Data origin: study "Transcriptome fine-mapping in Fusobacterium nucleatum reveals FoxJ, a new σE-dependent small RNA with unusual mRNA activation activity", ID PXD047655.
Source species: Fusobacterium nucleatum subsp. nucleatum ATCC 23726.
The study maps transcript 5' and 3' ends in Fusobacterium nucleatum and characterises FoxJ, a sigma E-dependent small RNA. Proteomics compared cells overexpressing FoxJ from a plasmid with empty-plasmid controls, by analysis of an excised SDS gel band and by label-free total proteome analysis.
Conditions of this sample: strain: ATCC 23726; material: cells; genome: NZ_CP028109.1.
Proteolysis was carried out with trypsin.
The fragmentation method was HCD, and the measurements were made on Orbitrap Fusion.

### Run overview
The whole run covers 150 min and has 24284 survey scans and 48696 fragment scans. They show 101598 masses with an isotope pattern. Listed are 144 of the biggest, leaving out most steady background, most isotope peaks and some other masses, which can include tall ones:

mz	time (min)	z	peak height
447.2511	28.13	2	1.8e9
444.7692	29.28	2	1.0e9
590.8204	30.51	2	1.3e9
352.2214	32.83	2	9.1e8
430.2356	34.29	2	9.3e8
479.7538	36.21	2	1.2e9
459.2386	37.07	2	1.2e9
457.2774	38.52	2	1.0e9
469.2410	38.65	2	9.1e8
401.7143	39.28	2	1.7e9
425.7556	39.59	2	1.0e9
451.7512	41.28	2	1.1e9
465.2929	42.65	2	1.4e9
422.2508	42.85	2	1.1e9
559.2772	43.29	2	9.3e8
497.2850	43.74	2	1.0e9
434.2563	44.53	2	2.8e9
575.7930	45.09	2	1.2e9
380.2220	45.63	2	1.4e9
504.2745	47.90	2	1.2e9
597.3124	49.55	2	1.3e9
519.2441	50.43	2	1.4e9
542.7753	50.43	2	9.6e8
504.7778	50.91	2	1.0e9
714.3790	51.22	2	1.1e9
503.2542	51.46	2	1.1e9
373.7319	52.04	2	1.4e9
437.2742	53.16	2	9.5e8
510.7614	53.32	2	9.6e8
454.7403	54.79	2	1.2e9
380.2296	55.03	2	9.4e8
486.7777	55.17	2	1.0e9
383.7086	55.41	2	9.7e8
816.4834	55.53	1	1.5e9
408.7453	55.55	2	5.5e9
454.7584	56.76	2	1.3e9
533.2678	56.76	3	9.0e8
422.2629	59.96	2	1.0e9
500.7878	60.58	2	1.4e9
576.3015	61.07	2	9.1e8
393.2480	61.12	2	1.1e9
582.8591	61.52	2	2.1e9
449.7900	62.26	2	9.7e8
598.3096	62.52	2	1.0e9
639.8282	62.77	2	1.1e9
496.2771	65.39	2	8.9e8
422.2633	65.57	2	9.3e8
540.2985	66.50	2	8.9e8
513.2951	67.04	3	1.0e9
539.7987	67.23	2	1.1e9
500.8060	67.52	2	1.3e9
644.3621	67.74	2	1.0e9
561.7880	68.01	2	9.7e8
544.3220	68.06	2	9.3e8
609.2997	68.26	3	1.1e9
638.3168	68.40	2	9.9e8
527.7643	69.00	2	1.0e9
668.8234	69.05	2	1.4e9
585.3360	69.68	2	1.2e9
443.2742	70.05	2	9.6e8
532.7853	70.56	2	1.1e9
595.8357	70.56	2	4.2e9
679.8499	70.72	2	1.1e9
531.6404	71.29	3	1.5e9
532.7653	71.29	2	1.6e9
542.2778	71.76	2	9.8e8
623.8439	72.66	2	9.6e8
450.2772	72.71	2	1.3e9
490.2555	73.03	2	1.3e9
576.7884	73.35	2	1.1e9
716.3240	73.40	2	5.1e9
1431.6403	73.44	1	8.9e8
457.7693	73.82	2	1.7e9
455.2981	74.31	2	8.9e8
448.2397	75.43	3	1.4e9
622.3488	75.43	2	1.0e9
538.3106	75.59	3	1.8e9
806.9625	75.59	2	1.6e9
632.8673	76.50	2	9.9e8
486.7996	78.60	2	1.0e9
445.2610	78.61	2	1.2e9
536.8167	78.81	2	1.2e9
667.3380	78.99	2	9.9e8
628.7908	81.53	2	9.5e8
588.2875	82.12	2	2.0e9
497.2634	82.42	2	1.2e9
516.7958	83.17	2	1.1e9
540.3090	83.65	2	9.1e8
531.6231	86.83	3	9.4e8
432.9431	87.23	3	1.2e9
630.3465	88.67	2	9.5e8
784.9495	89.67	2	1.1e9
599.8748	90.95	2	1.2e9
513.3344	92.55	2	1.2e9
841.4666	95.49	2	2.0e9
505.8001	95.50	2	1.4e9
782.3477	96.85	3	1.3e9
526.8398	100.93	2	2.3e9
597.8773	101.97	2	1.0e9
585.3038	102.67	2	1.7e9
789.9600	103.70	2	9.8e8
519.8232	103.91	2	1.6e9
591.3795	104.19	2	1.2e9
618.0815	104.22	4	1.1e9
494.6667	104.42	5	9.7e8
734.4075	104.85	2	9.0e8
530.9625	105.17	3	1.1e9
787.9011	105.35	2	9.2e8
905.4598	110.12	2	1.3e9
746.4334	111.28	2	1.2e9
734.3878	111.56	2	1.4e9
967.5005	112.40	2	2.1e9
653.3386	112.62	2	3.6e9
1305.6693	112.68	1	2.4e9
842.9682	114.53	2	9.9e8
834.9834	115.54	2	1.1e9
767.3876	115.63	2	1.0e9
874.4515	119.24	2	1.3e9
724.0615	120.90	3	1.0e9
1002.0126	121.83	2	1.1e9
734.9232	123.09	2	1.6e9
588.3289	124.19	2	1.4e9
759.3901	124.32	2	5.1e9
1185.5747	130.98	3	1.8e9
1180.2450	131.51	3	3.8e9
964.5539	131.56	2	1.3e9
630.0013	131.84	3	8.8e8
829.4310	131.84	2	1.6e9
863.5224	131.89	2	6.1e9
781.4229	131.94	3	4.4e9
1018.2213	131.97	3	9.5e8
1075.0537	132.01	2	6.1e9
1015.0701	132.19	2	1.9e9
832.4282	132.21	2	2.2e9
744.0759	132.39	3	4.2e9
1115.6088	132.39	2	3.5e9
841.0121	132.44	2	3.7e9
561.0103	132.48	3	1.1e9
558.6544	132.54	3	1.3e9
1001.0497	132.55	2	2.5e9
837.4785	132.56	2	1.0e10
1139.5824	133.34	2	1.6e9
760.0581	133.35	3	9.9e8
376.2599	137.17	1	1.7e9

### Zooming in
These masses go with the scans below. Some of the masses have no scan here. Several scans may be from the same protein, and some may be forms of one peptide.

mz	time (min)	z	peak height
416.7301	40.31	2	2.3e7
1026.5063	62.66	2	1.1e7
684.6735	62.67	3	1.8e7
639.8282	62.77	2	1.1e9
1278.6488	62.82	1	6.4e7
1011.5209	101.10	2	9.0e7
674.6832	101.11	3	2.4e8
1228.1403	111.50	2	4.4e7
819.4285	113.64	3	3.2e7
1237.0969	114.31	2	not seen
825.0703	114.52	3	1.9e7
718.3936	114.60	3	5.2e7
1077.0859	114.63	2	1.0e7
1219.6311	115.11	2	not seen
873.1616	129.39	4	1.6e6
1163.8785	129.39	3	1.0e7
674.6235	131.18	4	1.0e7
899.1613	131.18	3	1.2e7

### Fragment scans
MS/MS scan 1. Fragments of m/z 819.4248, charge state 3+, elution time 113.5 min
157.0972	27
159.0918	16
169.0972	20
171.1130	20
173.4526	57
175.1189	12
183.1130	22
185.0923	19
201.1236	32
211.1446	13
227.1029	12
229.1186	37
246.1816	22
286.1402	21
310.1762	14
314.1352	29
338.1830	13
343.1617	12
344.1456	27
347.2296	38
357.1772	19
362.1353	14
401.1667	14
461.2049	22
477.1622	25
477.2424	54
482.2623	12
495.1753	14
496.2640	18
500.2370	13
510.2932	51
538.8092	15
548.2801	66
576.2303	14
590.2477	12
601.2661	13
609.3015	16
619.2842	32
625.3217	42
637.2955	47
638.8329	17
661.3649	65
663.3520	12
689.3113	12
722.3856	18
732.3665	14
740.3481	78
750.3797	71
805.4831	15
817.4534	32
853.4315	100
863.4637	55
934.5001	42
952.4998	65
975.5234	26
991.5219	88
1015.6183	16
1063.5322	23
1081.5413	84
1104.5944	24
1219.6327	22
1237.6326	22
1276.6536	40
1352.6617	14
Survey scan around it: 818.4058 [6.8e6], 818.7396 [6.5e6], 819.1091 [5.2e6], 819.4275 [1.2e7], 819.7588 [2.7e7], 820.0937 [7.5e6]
Sequence: SPEVSHILAGIN[Deamidated]GVEVLDDYTVK (confidence 99%)
Protein: ABC transporter, substrate-binding protein, family 5 (oppA3, D5RBV3)
Marked peaks:
157.0972 a2
171.1130 internal-GI
183.1130 internal-TV-H2O
185.0923 b2
201.1236 internal-TV
227.1029 internal-PE
229.1186 internal-EV
246.1816 y2
286.1402 a3
314.1352 b3
338.1830 internal-SHI
343.1617 internal-GIN[Deamidated]G
344.1456 internal-LDD
347.2296 y3
357.1772 internal-AGIN[Deamidated]
401.1667 internal-N[Deamidated]GVE
495.1753 internal-DDYT
496.2640 b10++
500.2370 b5
510.2932 y4
609.3015 a6
619.2842 b6-H2O
625.3217 y5
637.2955 b6
638.8329 b13++
663.3520 internal-PEVSHI
722.3856 a7
732.3665 b7-H2O
740.3481 y6
750.3797 b7
853.4315 y7
863.4637 b8
934.5001 b9
952.4998 y8
991.5219 b10
1063.5322 y9-H2O
1081.5413 y9
1219.6327 b12
1237.6326 y11
1276.6536 b13
1352.6617 y12

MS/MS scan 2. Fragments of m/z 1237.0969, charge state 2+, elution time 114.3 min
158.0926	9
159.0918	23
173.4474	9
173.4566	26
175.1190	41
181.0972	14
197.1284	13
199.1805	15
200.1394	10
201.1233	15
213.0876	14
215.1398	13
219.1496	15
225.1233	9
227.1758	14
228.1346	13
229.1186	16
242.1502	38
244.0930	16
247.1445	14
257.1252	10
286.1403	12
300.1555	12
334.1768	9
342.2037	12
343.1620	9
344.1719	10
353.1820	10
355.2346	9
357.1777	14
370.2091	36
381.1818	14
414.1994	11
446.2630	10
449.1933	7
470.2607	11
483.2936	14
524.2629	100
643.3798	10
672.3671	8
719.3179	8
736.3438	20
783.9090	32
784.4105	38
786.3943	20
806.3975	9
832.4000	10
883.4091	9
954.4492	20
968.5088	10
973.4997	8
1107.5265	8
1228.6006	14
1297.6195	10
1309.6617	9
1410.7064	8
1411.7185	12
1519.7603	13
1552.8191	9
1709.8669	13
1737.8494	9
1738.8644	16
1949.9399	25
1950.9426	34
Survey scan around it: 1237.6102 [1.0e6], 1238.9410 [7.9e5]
Sequence: FVSWQSGDRITLEAFPDYWR (confidence 99%)
Protein: ABC transporter, substrate-binding protein, family 5 (oppA3, D5RBV3)
Marked peaks:
158.0926 y1-NH3
159.0918 imm(W)
175.1190 y1
197.1284 internal-IT-H2O
213.0876 internal-PD
215.1398 internal-IT
219.1496 a2
247.1445 b2
334.1768 b3
344.1719 y2-NH3
524.2629 y3
719.3179 y5-NH3
736.3438 y5
783.9090 y12++
784.4105 y12++ iso1
883.4091 y6
954.4492 y7
1228.6006 precursor-NH3++
1297.6195 y10
1410.7064 y11
1411.7185 y11 iso1
1519.7603 b13
1709.8669 a15
1737.8494 b15
1738.8644 y14
1949.9399 b17
1950.9426 b17 iso1

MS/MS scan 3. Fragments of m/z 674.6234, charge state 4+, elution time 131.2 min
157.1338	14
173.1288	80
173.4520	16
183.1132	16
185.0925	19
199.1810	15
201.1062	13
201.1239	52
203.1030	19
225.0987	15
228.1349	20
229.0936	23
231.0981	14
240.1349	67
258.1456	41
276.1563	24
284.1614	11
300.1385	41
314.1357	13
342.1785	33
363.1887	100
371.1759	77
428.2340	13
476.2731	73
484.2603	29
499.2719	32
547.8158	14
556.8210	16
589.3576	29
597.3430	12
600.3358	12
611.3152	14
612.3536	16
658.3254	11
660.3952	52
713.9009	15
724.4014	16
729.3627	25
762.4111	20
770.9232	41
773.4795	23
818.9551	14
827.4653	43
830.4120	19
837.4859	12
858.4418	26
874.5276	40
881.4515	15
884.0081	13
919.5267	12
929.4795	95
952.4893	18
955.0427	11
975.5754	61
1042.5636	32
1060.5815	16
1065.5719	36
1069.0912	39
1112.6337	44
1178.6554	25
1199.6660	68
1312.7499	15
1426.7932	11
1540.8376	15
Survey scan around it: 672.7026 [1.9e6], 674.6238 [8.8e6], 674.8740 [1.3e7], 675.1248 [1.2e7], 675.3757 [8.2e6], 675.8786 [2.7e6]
Sequence: VTTEKPMAAILNNLSHTTIAILSEK (confidence 99%)
Protein: ABC transporter, substrate-binding protein, family 5 (oppA3, D5RBV3)
Marked peaks:
173.1288 a2
183.1132 b2-H2O
185.0925 internal-TT-H2O
201.1239 b2
203.1030 internal-TT
225.0987 internal-SH
228.1349 internal-LN
229.0936 internal-NN
231.0981 internal-TE
258.1456 y2-H2O
276.1563 y2
284.1614 b3-H2O
300.1385 internal-PMA
342.1785 internal-LNN
363.1887 y3
371.1759 internal-PMAA
428.2340 internal-KPMA
476.2731 y4
484.2603 internal-PMAAI
547.8158 y10-H2O++
556.8210 y10++
589.3576 y5
597.3430 internal-PMAAIL
600.3358 y11++
660.3952 y6
713.9009 y13++
762.4111 y14-NH3++
770.9232 y14++
773.4795 y7
818.9551 y15-NH3++
827.4653 y15++
858.4418 b8
874.5276 y8
884.0081 y16++
919.5267 y17++
929.4795 b9
955.0427 y18++
975.5754 y9
1042.5636 b10
1060.5815 y20-NH3++
1069.0912 y20++
1112.6337 y10
1199.6660 y11
1312.7499 y12
1426.7932 y13
1540.8376 y14

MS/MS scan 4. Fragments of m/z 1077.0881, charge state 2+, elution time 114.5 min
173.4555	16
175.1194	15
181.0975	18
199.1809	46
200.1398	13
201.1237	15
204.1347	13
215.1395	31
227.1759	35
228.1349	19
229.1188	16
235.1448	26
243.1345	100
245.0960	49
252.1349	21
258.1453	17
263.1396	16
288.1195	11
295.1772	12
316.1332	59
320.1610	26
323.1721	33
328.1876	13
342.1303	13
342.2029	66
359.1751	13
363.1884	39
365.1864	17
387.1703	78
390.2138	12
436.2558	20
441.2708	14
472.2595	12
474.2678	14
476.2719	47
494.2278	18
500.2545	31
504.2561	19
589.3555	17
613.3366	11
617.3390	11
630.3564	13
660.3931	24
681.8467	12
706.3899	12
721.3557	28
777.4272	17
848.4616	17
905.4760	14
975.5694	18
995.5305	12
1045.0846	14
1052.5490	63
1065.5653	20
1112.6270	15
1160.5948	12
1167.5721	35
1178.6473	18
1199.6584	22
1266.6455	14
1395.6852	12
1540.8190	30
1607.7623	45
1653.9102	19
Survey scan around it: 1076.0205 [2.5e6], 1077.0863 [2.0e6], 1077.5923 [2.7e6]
Against scan 3, the neutral mass is about 542.30 Da lighter. Shared peaks include that scan's y3, y4, y5, y6, y9, y10, y11 and y14. Moved by the same mass: that scan's b8 to 316.1332 (b3 here), b9 to 387.1703 (b4 here), b10 to 500.2545 (b5 here).
Sequence: PM[Oxidation]AAILNNLSHTTIAILSEK (confidence 99%)
Protein: ABC transporter, substrate-binding protein, family 5 (oppA3, D5RBV3)
Marked peaks:
181.0975 b2-CH4SO
245.0960 b2
252.1349 b3-CH4SO
258.1453 y2-H2O
316.1332 b3
323.1721 b4-CH4SO
359.1751 a4
363.1884 y3
387.1703 b4
436.2558 b5-CH4SO
472.2595 a5
476.2719 y4
500.2545 b5
589.3555 y5
613.3366 b6
660.3931 y6
681.8467 b13-H2O++
777.4272 b8-CH4SO
975.5694 y9
995.5305 b19-NH3++
1045.0846 precursor-CH4SO++
1112.6270 y10
1160.5948 b11-H2O
1199.6584 y11
1540.8190 y14
1653.9102 y15

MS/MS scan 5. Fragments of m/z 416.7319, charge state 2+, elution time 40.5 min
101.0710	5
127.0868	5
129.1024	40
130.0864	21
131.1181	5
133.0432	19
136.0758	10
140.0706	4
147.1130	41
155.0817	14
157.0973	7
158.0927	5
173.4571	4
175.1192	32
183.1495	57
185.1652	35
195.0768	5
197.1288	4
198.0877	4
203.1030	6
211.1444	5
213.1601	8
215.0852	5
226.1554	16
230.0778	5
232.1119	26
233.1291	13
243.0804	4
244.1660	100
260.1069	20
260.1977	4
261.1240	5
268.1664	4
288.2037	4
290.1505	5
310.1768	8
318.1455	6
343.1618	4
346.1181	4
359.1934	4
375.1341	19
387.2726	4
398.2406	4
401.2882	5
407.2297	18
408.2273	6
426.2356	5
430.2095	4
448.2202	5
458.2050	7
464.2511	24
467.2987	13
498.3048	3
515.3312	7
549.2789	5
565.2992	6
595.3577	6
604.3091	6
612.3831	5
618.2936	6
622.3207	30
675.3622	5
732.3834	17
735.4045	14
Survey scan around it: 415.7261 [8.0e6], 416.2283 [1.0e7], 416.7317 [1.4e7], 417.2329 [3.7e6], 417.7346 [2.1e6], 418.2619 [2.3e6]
Sequence: PIGTGPYK (confidence 99%)
Protein: ABC transporter, substrate-binding protein, family 5 (oppA3, D5RBV3)
Marked peaks:
129.1024 y1-H2O
130.0864 y1-NH3
136.0758 imm(Y)
147.1130 y1
183.1495 a2
211.1444 b2
268.1664 b3
310.1768 y2
318.1455 internal-GPY
398.2406 a5
407.2297 y3
408.2273 b5-H2O
426.2356 b5
464.2511 y4
565.2992 y5
604.3091 y6-H2O
622.3207 y6
735.4045 y7

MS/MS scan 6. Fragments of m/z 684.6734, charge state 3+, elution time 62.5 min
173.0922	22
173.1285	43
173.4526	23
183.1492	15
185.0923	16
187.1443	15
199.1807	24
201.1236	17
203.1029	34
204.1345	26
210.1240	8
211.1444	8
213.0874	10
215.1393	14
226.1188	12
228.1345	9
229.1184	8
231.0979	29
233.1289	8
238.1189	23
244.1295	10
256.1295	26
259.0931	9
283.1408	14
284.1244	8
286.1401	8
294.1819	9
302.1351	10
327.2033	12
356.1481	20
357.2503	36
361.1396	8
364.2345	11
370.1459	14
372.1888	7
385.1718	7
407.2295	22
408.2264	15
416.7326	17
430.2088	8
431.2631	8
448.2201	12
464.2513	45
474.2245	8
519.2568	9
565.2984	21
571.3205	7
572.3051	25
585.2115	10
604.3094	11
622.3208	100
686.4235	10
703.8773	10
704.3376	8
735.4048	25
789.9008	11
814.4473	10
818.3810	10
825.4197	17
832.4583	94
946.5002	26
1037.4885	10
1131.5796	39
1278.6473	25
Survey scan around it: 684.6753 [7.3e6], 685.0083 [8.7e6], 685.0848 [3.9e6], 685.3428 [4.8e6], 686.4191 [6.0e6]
Against scan 5, the neutral mass is about 1219.55 Da heavier. The peaks in common include scan 5's y3, y4, y5, y6 and y7.
Sequence: ATTEAGDKFGQNPIGTGPYK (confidence 99%)
Protein: ABC transporter, substrate-binding protein, family 5 (oppA3, D5RBV3)
Marked peaks:
173.0922 b2
183.1492 internal-PI-CO
185.0923 internal-TT-H2O
203.1029 internal-TT
211.1444 internal-PI
213.0874 internal-TE-H2O
231.0979 internal-TE
244.1295 internal-DK
256.1295 b3-H2O
284.1244 internal-TEA-H2O
302.1351 internal-TEA
372.1888 internal-AGDK
385.1718 b4-H2O
407.2295 y3
416.7326 y8++
448.2201 internal-GDKF
464.2513 y4
474.2245 b5
565.2984 y5
604.3094 y6-H2O
622.3208 y6
703.8773 y13++
735.4048 y7
789.9008 y15++
814.4473 y8-H2O
825.4197 y16++
832.4583 y8
946.5002 y9
1131.5796 y11
1278.6473 y12

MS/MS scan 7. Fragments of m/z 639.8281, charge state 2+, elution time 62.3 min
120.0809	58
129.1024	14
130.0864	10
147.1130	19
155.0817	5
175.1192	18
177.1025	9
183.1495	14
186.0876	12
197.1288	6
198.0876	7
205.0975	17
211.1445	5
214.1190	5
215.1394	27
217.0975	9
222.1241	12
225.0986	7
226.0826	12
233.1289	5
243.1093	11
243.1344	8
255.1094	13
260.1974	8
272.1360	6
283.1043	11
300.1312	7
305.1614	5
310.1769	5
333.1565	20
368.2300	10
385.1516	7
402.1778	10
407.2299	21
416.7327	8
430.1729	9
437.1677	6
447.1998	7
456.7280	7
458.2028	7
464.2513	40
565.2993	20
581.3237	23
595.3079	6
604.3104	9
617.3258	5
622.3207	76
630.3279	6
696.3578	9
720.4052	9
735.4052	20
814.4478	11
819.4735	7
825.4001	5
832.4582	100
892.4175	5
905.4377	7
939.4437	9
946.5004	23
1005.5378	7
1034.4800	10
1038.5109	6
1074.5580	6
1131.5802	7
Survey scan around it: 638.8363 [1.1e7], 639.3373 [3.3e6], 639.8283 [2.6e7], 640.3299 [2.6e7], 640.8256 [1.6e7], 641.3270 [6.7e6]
Compared with scan 5, the neutral mass is about 446.19 Da heavier. Recurring here: scan 5's y1, y2, y3, y4, y5, y6 and y7.
Sequence: FGQNPIGTGPYK (confidence 99%)
Protein: ABC transporter, substrate-binding protein, family 5 (oppA3, D5RBV3)
Marked peaks:
120.0809 imm(F)
129.1024 y1-H2O
130.0864 y1-NH3
147.1130 y1
155.0817 internal-GP
177.1025 a2
183.1495 internal-PI-CO
186.0876 internal-GQ
205.0975 b2
211.1445 internal-PI
243.1093 internal-QN
300.1312 internal-GQN
305.1614 a3
310.1769 y2
333.1565 b3
407.2299 y3
416.7327 y8++
430.1729 b4-NH3
447.1998 b4
464.2513 y4
565.2993 y5
604.3104 y6-H2O
622.3207 y6
735.4052 y7
814.4478 y8-H2O
832.4582 y8
946.5004 y9
1074.5580 y10
1131.5802 y11

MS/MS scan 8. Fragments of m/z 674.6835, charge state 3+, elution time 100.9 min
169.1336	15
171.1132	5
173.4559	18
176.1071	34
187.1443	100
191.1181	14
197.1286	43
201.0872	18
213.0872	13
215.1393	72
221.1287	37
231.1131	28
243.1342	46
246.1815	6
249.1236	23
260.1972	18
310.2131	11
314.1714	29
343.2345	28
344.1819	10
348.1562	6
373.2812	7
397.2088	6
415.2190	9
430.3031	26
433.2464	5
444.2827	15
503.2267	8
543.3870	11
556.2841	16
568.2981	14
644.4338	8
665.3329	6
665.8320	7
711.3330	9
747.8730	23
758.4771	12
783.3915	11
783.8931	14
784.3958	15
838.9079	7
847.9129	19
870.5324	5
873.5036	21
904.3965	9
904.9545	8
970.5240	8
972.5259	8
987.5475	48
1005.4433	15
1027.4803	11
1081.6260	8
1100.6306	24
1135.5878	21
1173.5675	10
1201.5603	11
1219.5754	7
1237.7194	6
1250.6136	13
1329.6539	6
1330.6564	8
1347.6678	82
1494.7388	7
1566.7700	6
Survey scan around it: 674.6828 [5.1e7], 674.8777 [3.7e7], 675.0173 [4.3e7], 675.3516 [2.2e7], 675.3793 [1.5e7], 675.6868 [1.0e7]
Sequence: ITLEAFPDYWRGETPVK (confidence 99%)
Protein: ABC transporter, substrate-binding protein, family 5 (oppA3, D5RBV3)
Marked peaks:
187.1443 a2
197.1286 b2-H2O
201.0872 internal-EA
213.0872 internal-PD
215.1393 b2
243.1342 internal-LE
246.1815 y2
310.2131 b3-H2O
314.1714 internal-LEA
343.2345 y3
344.1819 internal-TLE
348.1562 internal-EAF
415.2190 internal-TLEA
444.2827 y4
568.2981 y9++
665.3329 y11-H2O++
665.8320 y11-NH3++
747.8730 y12++
783.3915 y13++
783.8931 y13++ iso1
784.3958 y13++ iso2
838.9079 y14-H2O++
847.9129 y14++
972.5259 y8
1135.5878 y9
1250.6136 y10
1329.6539 y11-H2O
1330.6564 y11-H2O iso1
1347.6678 y11
1494.7388 y12
Likely co-fragmented peptide: FTLNDNTLGLLK [z=2] - b2 249.1236, y2 260.1972, y3 373.2812, y4 430.3031, y5 543.3870, y6 644.4338, y7 758.4771, y8 873.5036, y9 987.5475, y10 1100.6306

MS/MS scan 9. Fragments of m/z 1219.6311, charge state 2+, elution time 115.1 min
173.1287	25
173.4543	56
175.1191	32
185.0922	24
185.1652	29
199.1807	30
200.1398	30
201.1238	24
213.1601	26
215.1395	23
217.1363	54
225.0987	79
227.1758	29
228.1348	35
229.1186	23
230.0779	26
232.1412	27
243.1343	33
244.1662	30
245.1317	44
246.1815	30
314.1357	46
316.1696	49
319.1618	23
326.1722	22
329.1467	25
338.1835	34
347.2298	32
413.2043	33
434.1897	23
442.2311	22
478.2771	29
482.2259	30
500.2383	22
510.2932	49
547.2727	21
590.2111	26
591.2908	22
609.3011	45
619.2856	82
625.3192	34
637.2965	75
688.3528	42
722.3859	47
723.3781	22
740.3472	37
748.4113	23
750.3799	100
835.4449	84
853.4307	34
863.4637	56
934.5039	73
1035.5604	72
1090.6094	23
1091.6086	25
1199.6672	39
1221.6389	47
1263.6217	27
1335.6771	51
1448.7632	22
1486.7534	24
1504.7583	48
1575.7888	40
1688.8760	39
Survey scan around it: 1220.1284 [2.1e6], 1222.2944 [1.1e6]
Compared with scan 1, this peptide measures about 18.00 Da lighter. Shared peaks include scan 1's b8, b9, y2, y3, y4, y5, y6 and y7.
Sequence: SPEVSHILAGIN[Ammonia-loss]GVEVLDDYTVK (confidence 70%)
Protein: ABC transporter, substrate-binding protein, family 5 (oppA3, D5RBV3), if the peptide is right
Marked peaks:
185.0922 b2
246.1815 y2
314.1357 b3
326.1722 internal-PEV
338.1835 internal-SHI
347.2298 y3
413.2043 b4
482.2259 b5-H2O
500.2383 b5
510.2932 y4
609.3011 a6
619.2856 b6-H2O
625.3192 y5
637.2965 b6
722.3859 a7
740.3472 y6
750.3799 b7
853.4307 y7
863.4637 b8
934.5039 b9
1486.7534 b15
1504.7583 y14
1575.7888 y15
1688.8760 y16

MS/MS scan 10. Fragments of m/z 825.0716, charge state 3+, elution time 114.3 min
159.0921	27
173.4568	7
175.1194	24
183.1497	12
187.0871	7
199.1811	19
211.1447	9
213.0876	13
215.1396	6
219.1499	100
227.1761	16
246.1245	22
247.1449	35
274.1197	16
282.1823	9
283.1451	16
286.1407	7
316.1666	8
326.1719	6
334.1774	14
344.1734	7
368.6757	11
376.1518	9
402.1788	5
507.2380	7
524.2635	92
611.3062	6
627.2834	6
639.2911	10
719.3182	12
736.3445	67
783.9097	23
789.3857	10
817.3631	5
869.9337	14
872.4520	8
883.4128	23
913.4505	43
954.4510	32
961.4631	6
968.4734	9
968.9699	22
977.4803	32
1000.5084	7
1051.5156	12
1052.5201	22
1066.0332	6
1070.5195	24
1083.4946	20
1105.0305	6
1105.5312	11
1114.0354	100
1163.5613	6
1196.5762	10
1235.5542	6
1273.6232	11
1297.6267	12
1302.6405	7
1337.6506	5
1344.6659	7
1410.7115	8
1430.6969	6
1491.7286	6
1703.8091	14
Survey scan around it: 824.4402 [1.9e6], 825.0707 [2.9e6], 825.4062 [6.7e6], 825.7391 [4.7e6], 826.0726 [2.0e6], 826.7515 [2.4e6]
Same neutral mass as scan 2, at another charge and at about the same time. Recurring here: scan 2's y1, y3, y5, y6, y7, y10, y11 and y12++.
Sequence: FVSWQSGDRITLEAFPDYWR (confidence 99%)
Protein: ABC transporter, substrate-binding protein, family 5 (oppA3, D5RBV3)
Marked peaks:
159.0921 imm(W)
175.1194 y1
213.0876 internal-PD
215.1396 internal-IT
219.1499 a2
246.1245 internal-SW-CO
247.1449 b2
274.1197 internal-SW
316.1666 b3-H2O
334.1774 b3
344.1734 y2-NH3
368.6757 y5++
376.1518 internal-PDY
402.1788 internal-SWQ
507.2380 y3-NH3
524.2635 y3
639.2911 y4
719.3182 y5-NH3
736.3445 y5
783.9097 y12++
869.9337 y14++
883.4128 y6
913.4505 y15++
954.4510 y7
968.4734 y16-H2O++
968.9699 y16-NH3++
977.4803 y16++
1070.5195 y17++
1083.4946 y8
1105.0305 y18-H2O++
1105.5312 y18-NH3++
1114.0354 y18++
1163.5613 y19++
1196.5762 y9
1297.6267 y10
1410.7115 y11

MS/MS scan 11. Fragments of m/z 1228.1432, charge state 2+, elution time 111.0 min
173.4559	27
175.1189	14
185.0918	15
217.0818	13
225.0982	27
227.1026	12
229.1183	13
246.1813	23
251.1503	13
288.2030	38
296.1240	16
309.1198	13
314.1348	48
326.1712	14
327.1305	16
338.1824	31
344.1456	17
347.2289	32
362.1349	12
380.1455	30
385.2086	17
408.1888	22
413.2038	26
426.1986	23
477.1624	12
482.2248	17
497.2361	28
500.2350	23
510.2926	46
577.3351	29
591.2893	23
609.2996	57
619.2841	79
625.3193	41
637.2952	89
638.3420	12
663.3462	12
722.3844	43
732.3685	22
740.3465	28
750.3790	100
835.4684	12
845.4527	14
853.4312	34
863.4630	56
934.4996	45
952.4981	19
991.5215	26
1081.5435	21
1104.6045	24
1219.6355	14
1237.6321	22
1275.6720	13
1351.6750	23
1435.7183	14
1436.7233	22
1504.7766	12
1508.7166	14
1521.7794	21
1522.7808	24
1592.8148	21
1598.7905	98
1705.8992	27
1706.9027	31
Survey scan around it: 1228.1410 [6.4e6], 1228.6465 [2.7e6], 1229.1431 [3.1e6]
Compared with scan 1, the neutral mass is about 0.98 Da lighter. Recurring here: scan 1's y3, y4, y5, y6, y7, y8, y9 and y11. Moved by the same mass, divided by the ion's charge: scan 1's b13 to 1275.6720, b13++ to 638.3420, y12 to 1351.6750.
Sequence: SPEVSHILAGINGVEVLDDYTVK (confidence 99%)
Protein: ABC transporter, substrate-binding protein, family 5 (oppA3, D5RBV3)
Marked peaks:
185.0918 b2
225.0982 internal-SH
227.1026 internal-PE
229.1183 internal-EV
246.1813 y2
251.1503 internal-HI
296.1240 b3-H2O
314.1348 b3
326.1712 internal-PEV
338.1824 internal-SHI
344.1456 internal-LDD
347.2289 y3
362.1349 internal-DYT-H2O
380.1455 internal-DYT
385.2086 a4
413.2038 b4
482.2248 b5-H2O
500.2350 b5
510.2926 y4
609.2996 a6
619.2841 b6-H2O
625.3193 y5
637.2952 b6
638.3420 b13++
663.3462 internal-PEVSHI
722.3844 a7
732.3685 b7-H2O
740.3465 y6
750.3790 b7
835.4684 a8
845.4527 b8-H2O
853.4312 y7
863.4630 b8
934.4996 b9
952.4981 y8
991.5215 b10
1081.5435 y9
1104.6045 b11
1219.6355 precursor-NH3++
1237.6321 y11
1275.6720 b13
1351.6750 y12
1521.7794 y14
1522.7808 y14 iso1
1592.8148 y15
1705.8992 y16
1706.9027 y16 iso1

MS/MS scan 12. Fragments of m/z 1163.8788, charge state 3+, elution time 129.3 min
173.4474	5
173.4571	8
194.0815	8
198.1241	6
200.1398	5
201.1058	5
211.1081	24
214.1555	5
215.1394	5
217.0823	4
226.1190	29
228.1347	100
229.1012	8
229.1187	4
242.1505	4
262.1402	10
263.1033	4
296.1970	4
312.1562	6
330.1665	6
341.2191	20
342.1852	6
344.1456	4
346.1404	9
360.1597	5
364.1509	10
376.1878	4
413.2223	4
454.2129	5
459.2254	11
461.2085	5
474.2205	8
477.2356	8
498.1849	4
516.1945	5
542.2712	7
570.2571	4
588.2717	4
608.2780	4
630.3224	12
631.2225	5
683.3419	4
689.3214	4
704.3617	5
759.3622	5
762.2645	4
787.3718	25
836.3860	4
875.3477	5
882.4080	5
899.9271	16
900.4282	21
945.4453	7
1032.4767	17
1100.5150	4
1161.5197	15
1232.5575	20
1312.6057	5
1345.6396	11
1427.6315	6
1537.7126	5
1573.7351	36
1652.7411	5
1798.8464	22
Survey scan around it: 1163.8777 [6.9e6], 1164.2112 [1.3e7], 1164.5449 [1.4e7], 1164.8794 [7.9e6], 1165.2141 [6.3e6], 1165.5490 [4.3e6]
Sequence: VQIFDTLMDLDDDGIPQPMLAESWERPDDK (confidence 90%)
Protein: ABC transporter, substrate-binding protein, family 5 (oppA3, D5RBV3)
Marked peaks:
198.1241 internal-PQ-CO
200.1398 a2
211.1081 b2-NH3
214.1555 internal-QI-CO
215.1394 internal-TL
217.0823 internal-DT
226.1190 internal-PQ
228.1347 b2
229.1012 y4-NH3++
229.1187 internal-DL
242.1505 internal-QI
262.1402 y2
263.1033 internal-FD
312.1562 internal-DTL-H2O
330.1665 internal-DTL
341.2191 b3
342.1852 internal-PML
344.1456 internal-DLD
346.1404 internal-FDT-H2O
360.1597 internal-LMD
364.1509 internal-FDT
376.1878 internal-IFD
413.2223 internal-PMLA
454.2129 internal-PQPM
461.2085 internal-DTLM
474.2205 y4
477.2356 internal-IFDT
630.3224 y5
704.3617 b6
759.3622 y6
787.3718 y13++
899.9271 y15++
900.4282 y15++ iso1
945.4453 y7
1032.4767 y8
1161.5197 y9
1232.5575 y10
1345.6396 y11
1573.7351 y13
1798.8464 y15

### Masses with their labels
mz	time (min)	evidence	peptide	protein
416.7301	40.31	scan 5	PIGTGPYK	oppA3
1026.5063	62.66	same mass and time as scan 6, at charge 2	ATTEAGDKFGQNPIGTGPYK	oppA3
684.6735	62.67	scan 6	ATTEAGDKFGQNPIGTGPYK	oppA3
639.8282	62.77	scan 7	FGQNPIGTGPYK	oppA3
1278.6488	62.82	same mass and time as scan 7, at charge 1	FGQNPIGTGPYK	oppA3
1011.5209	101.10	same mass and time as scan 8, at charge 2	ITLEAFPDYWRGETPVK	oppA3
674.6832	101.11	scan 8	ITLEAFPDYWRGETPVK	oppA3
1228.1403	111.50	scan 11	SPEVSHILAGINGVEVLDDYTVK	oppA3
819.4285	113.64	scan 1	SPEVSHILAGIN[Deamidated]GVEVLDDYTVK	oppA3
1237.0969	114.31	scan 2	FVSWQSGDRITLEAFPDYWR	oppA3
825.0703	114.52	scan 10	FVSWQSGDRITLEAFPDYWR	oppA3
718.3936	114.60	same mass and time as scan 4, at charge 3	PM[Oxidation]AAILNNLSHTTIAILSEK	oppA3
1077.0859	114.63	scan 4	PM[Oxidation]AAILNNLSHTTIAILSEK	oppA3
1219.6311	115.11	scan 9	SPEVSHILAGIN[Ammonia-loss]GVEVLDDYTVK (uncertain)	oppA3, if the peptide is right
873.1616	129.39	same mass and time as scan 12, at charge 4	VQIFDTLMDLDDDGIPQPMLAESWERPDDK	oppA3
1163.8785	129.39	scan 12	VQIFDTLMDLDDDGIPQPMLAESWERPDDK	oppA3
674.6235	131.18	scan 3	VTTEKPMAAILNNLSHTTIAILSEK	oppA3
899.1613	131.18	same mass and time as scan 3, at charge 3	VTTEKPMAAILNNLSHTTIAILSEK	oppA3

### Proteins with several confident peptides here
- Scans 1, 2, 3, 4, 5, 6, 7, 8, 10, 11 and 12: 9 peptides of ABC transporter, substrate-binding protein, family 5 (oppA3, D5RBV3). These scans cover residues 66-95 and 128-221 of its 511 residues. Scan 9 may belong here too.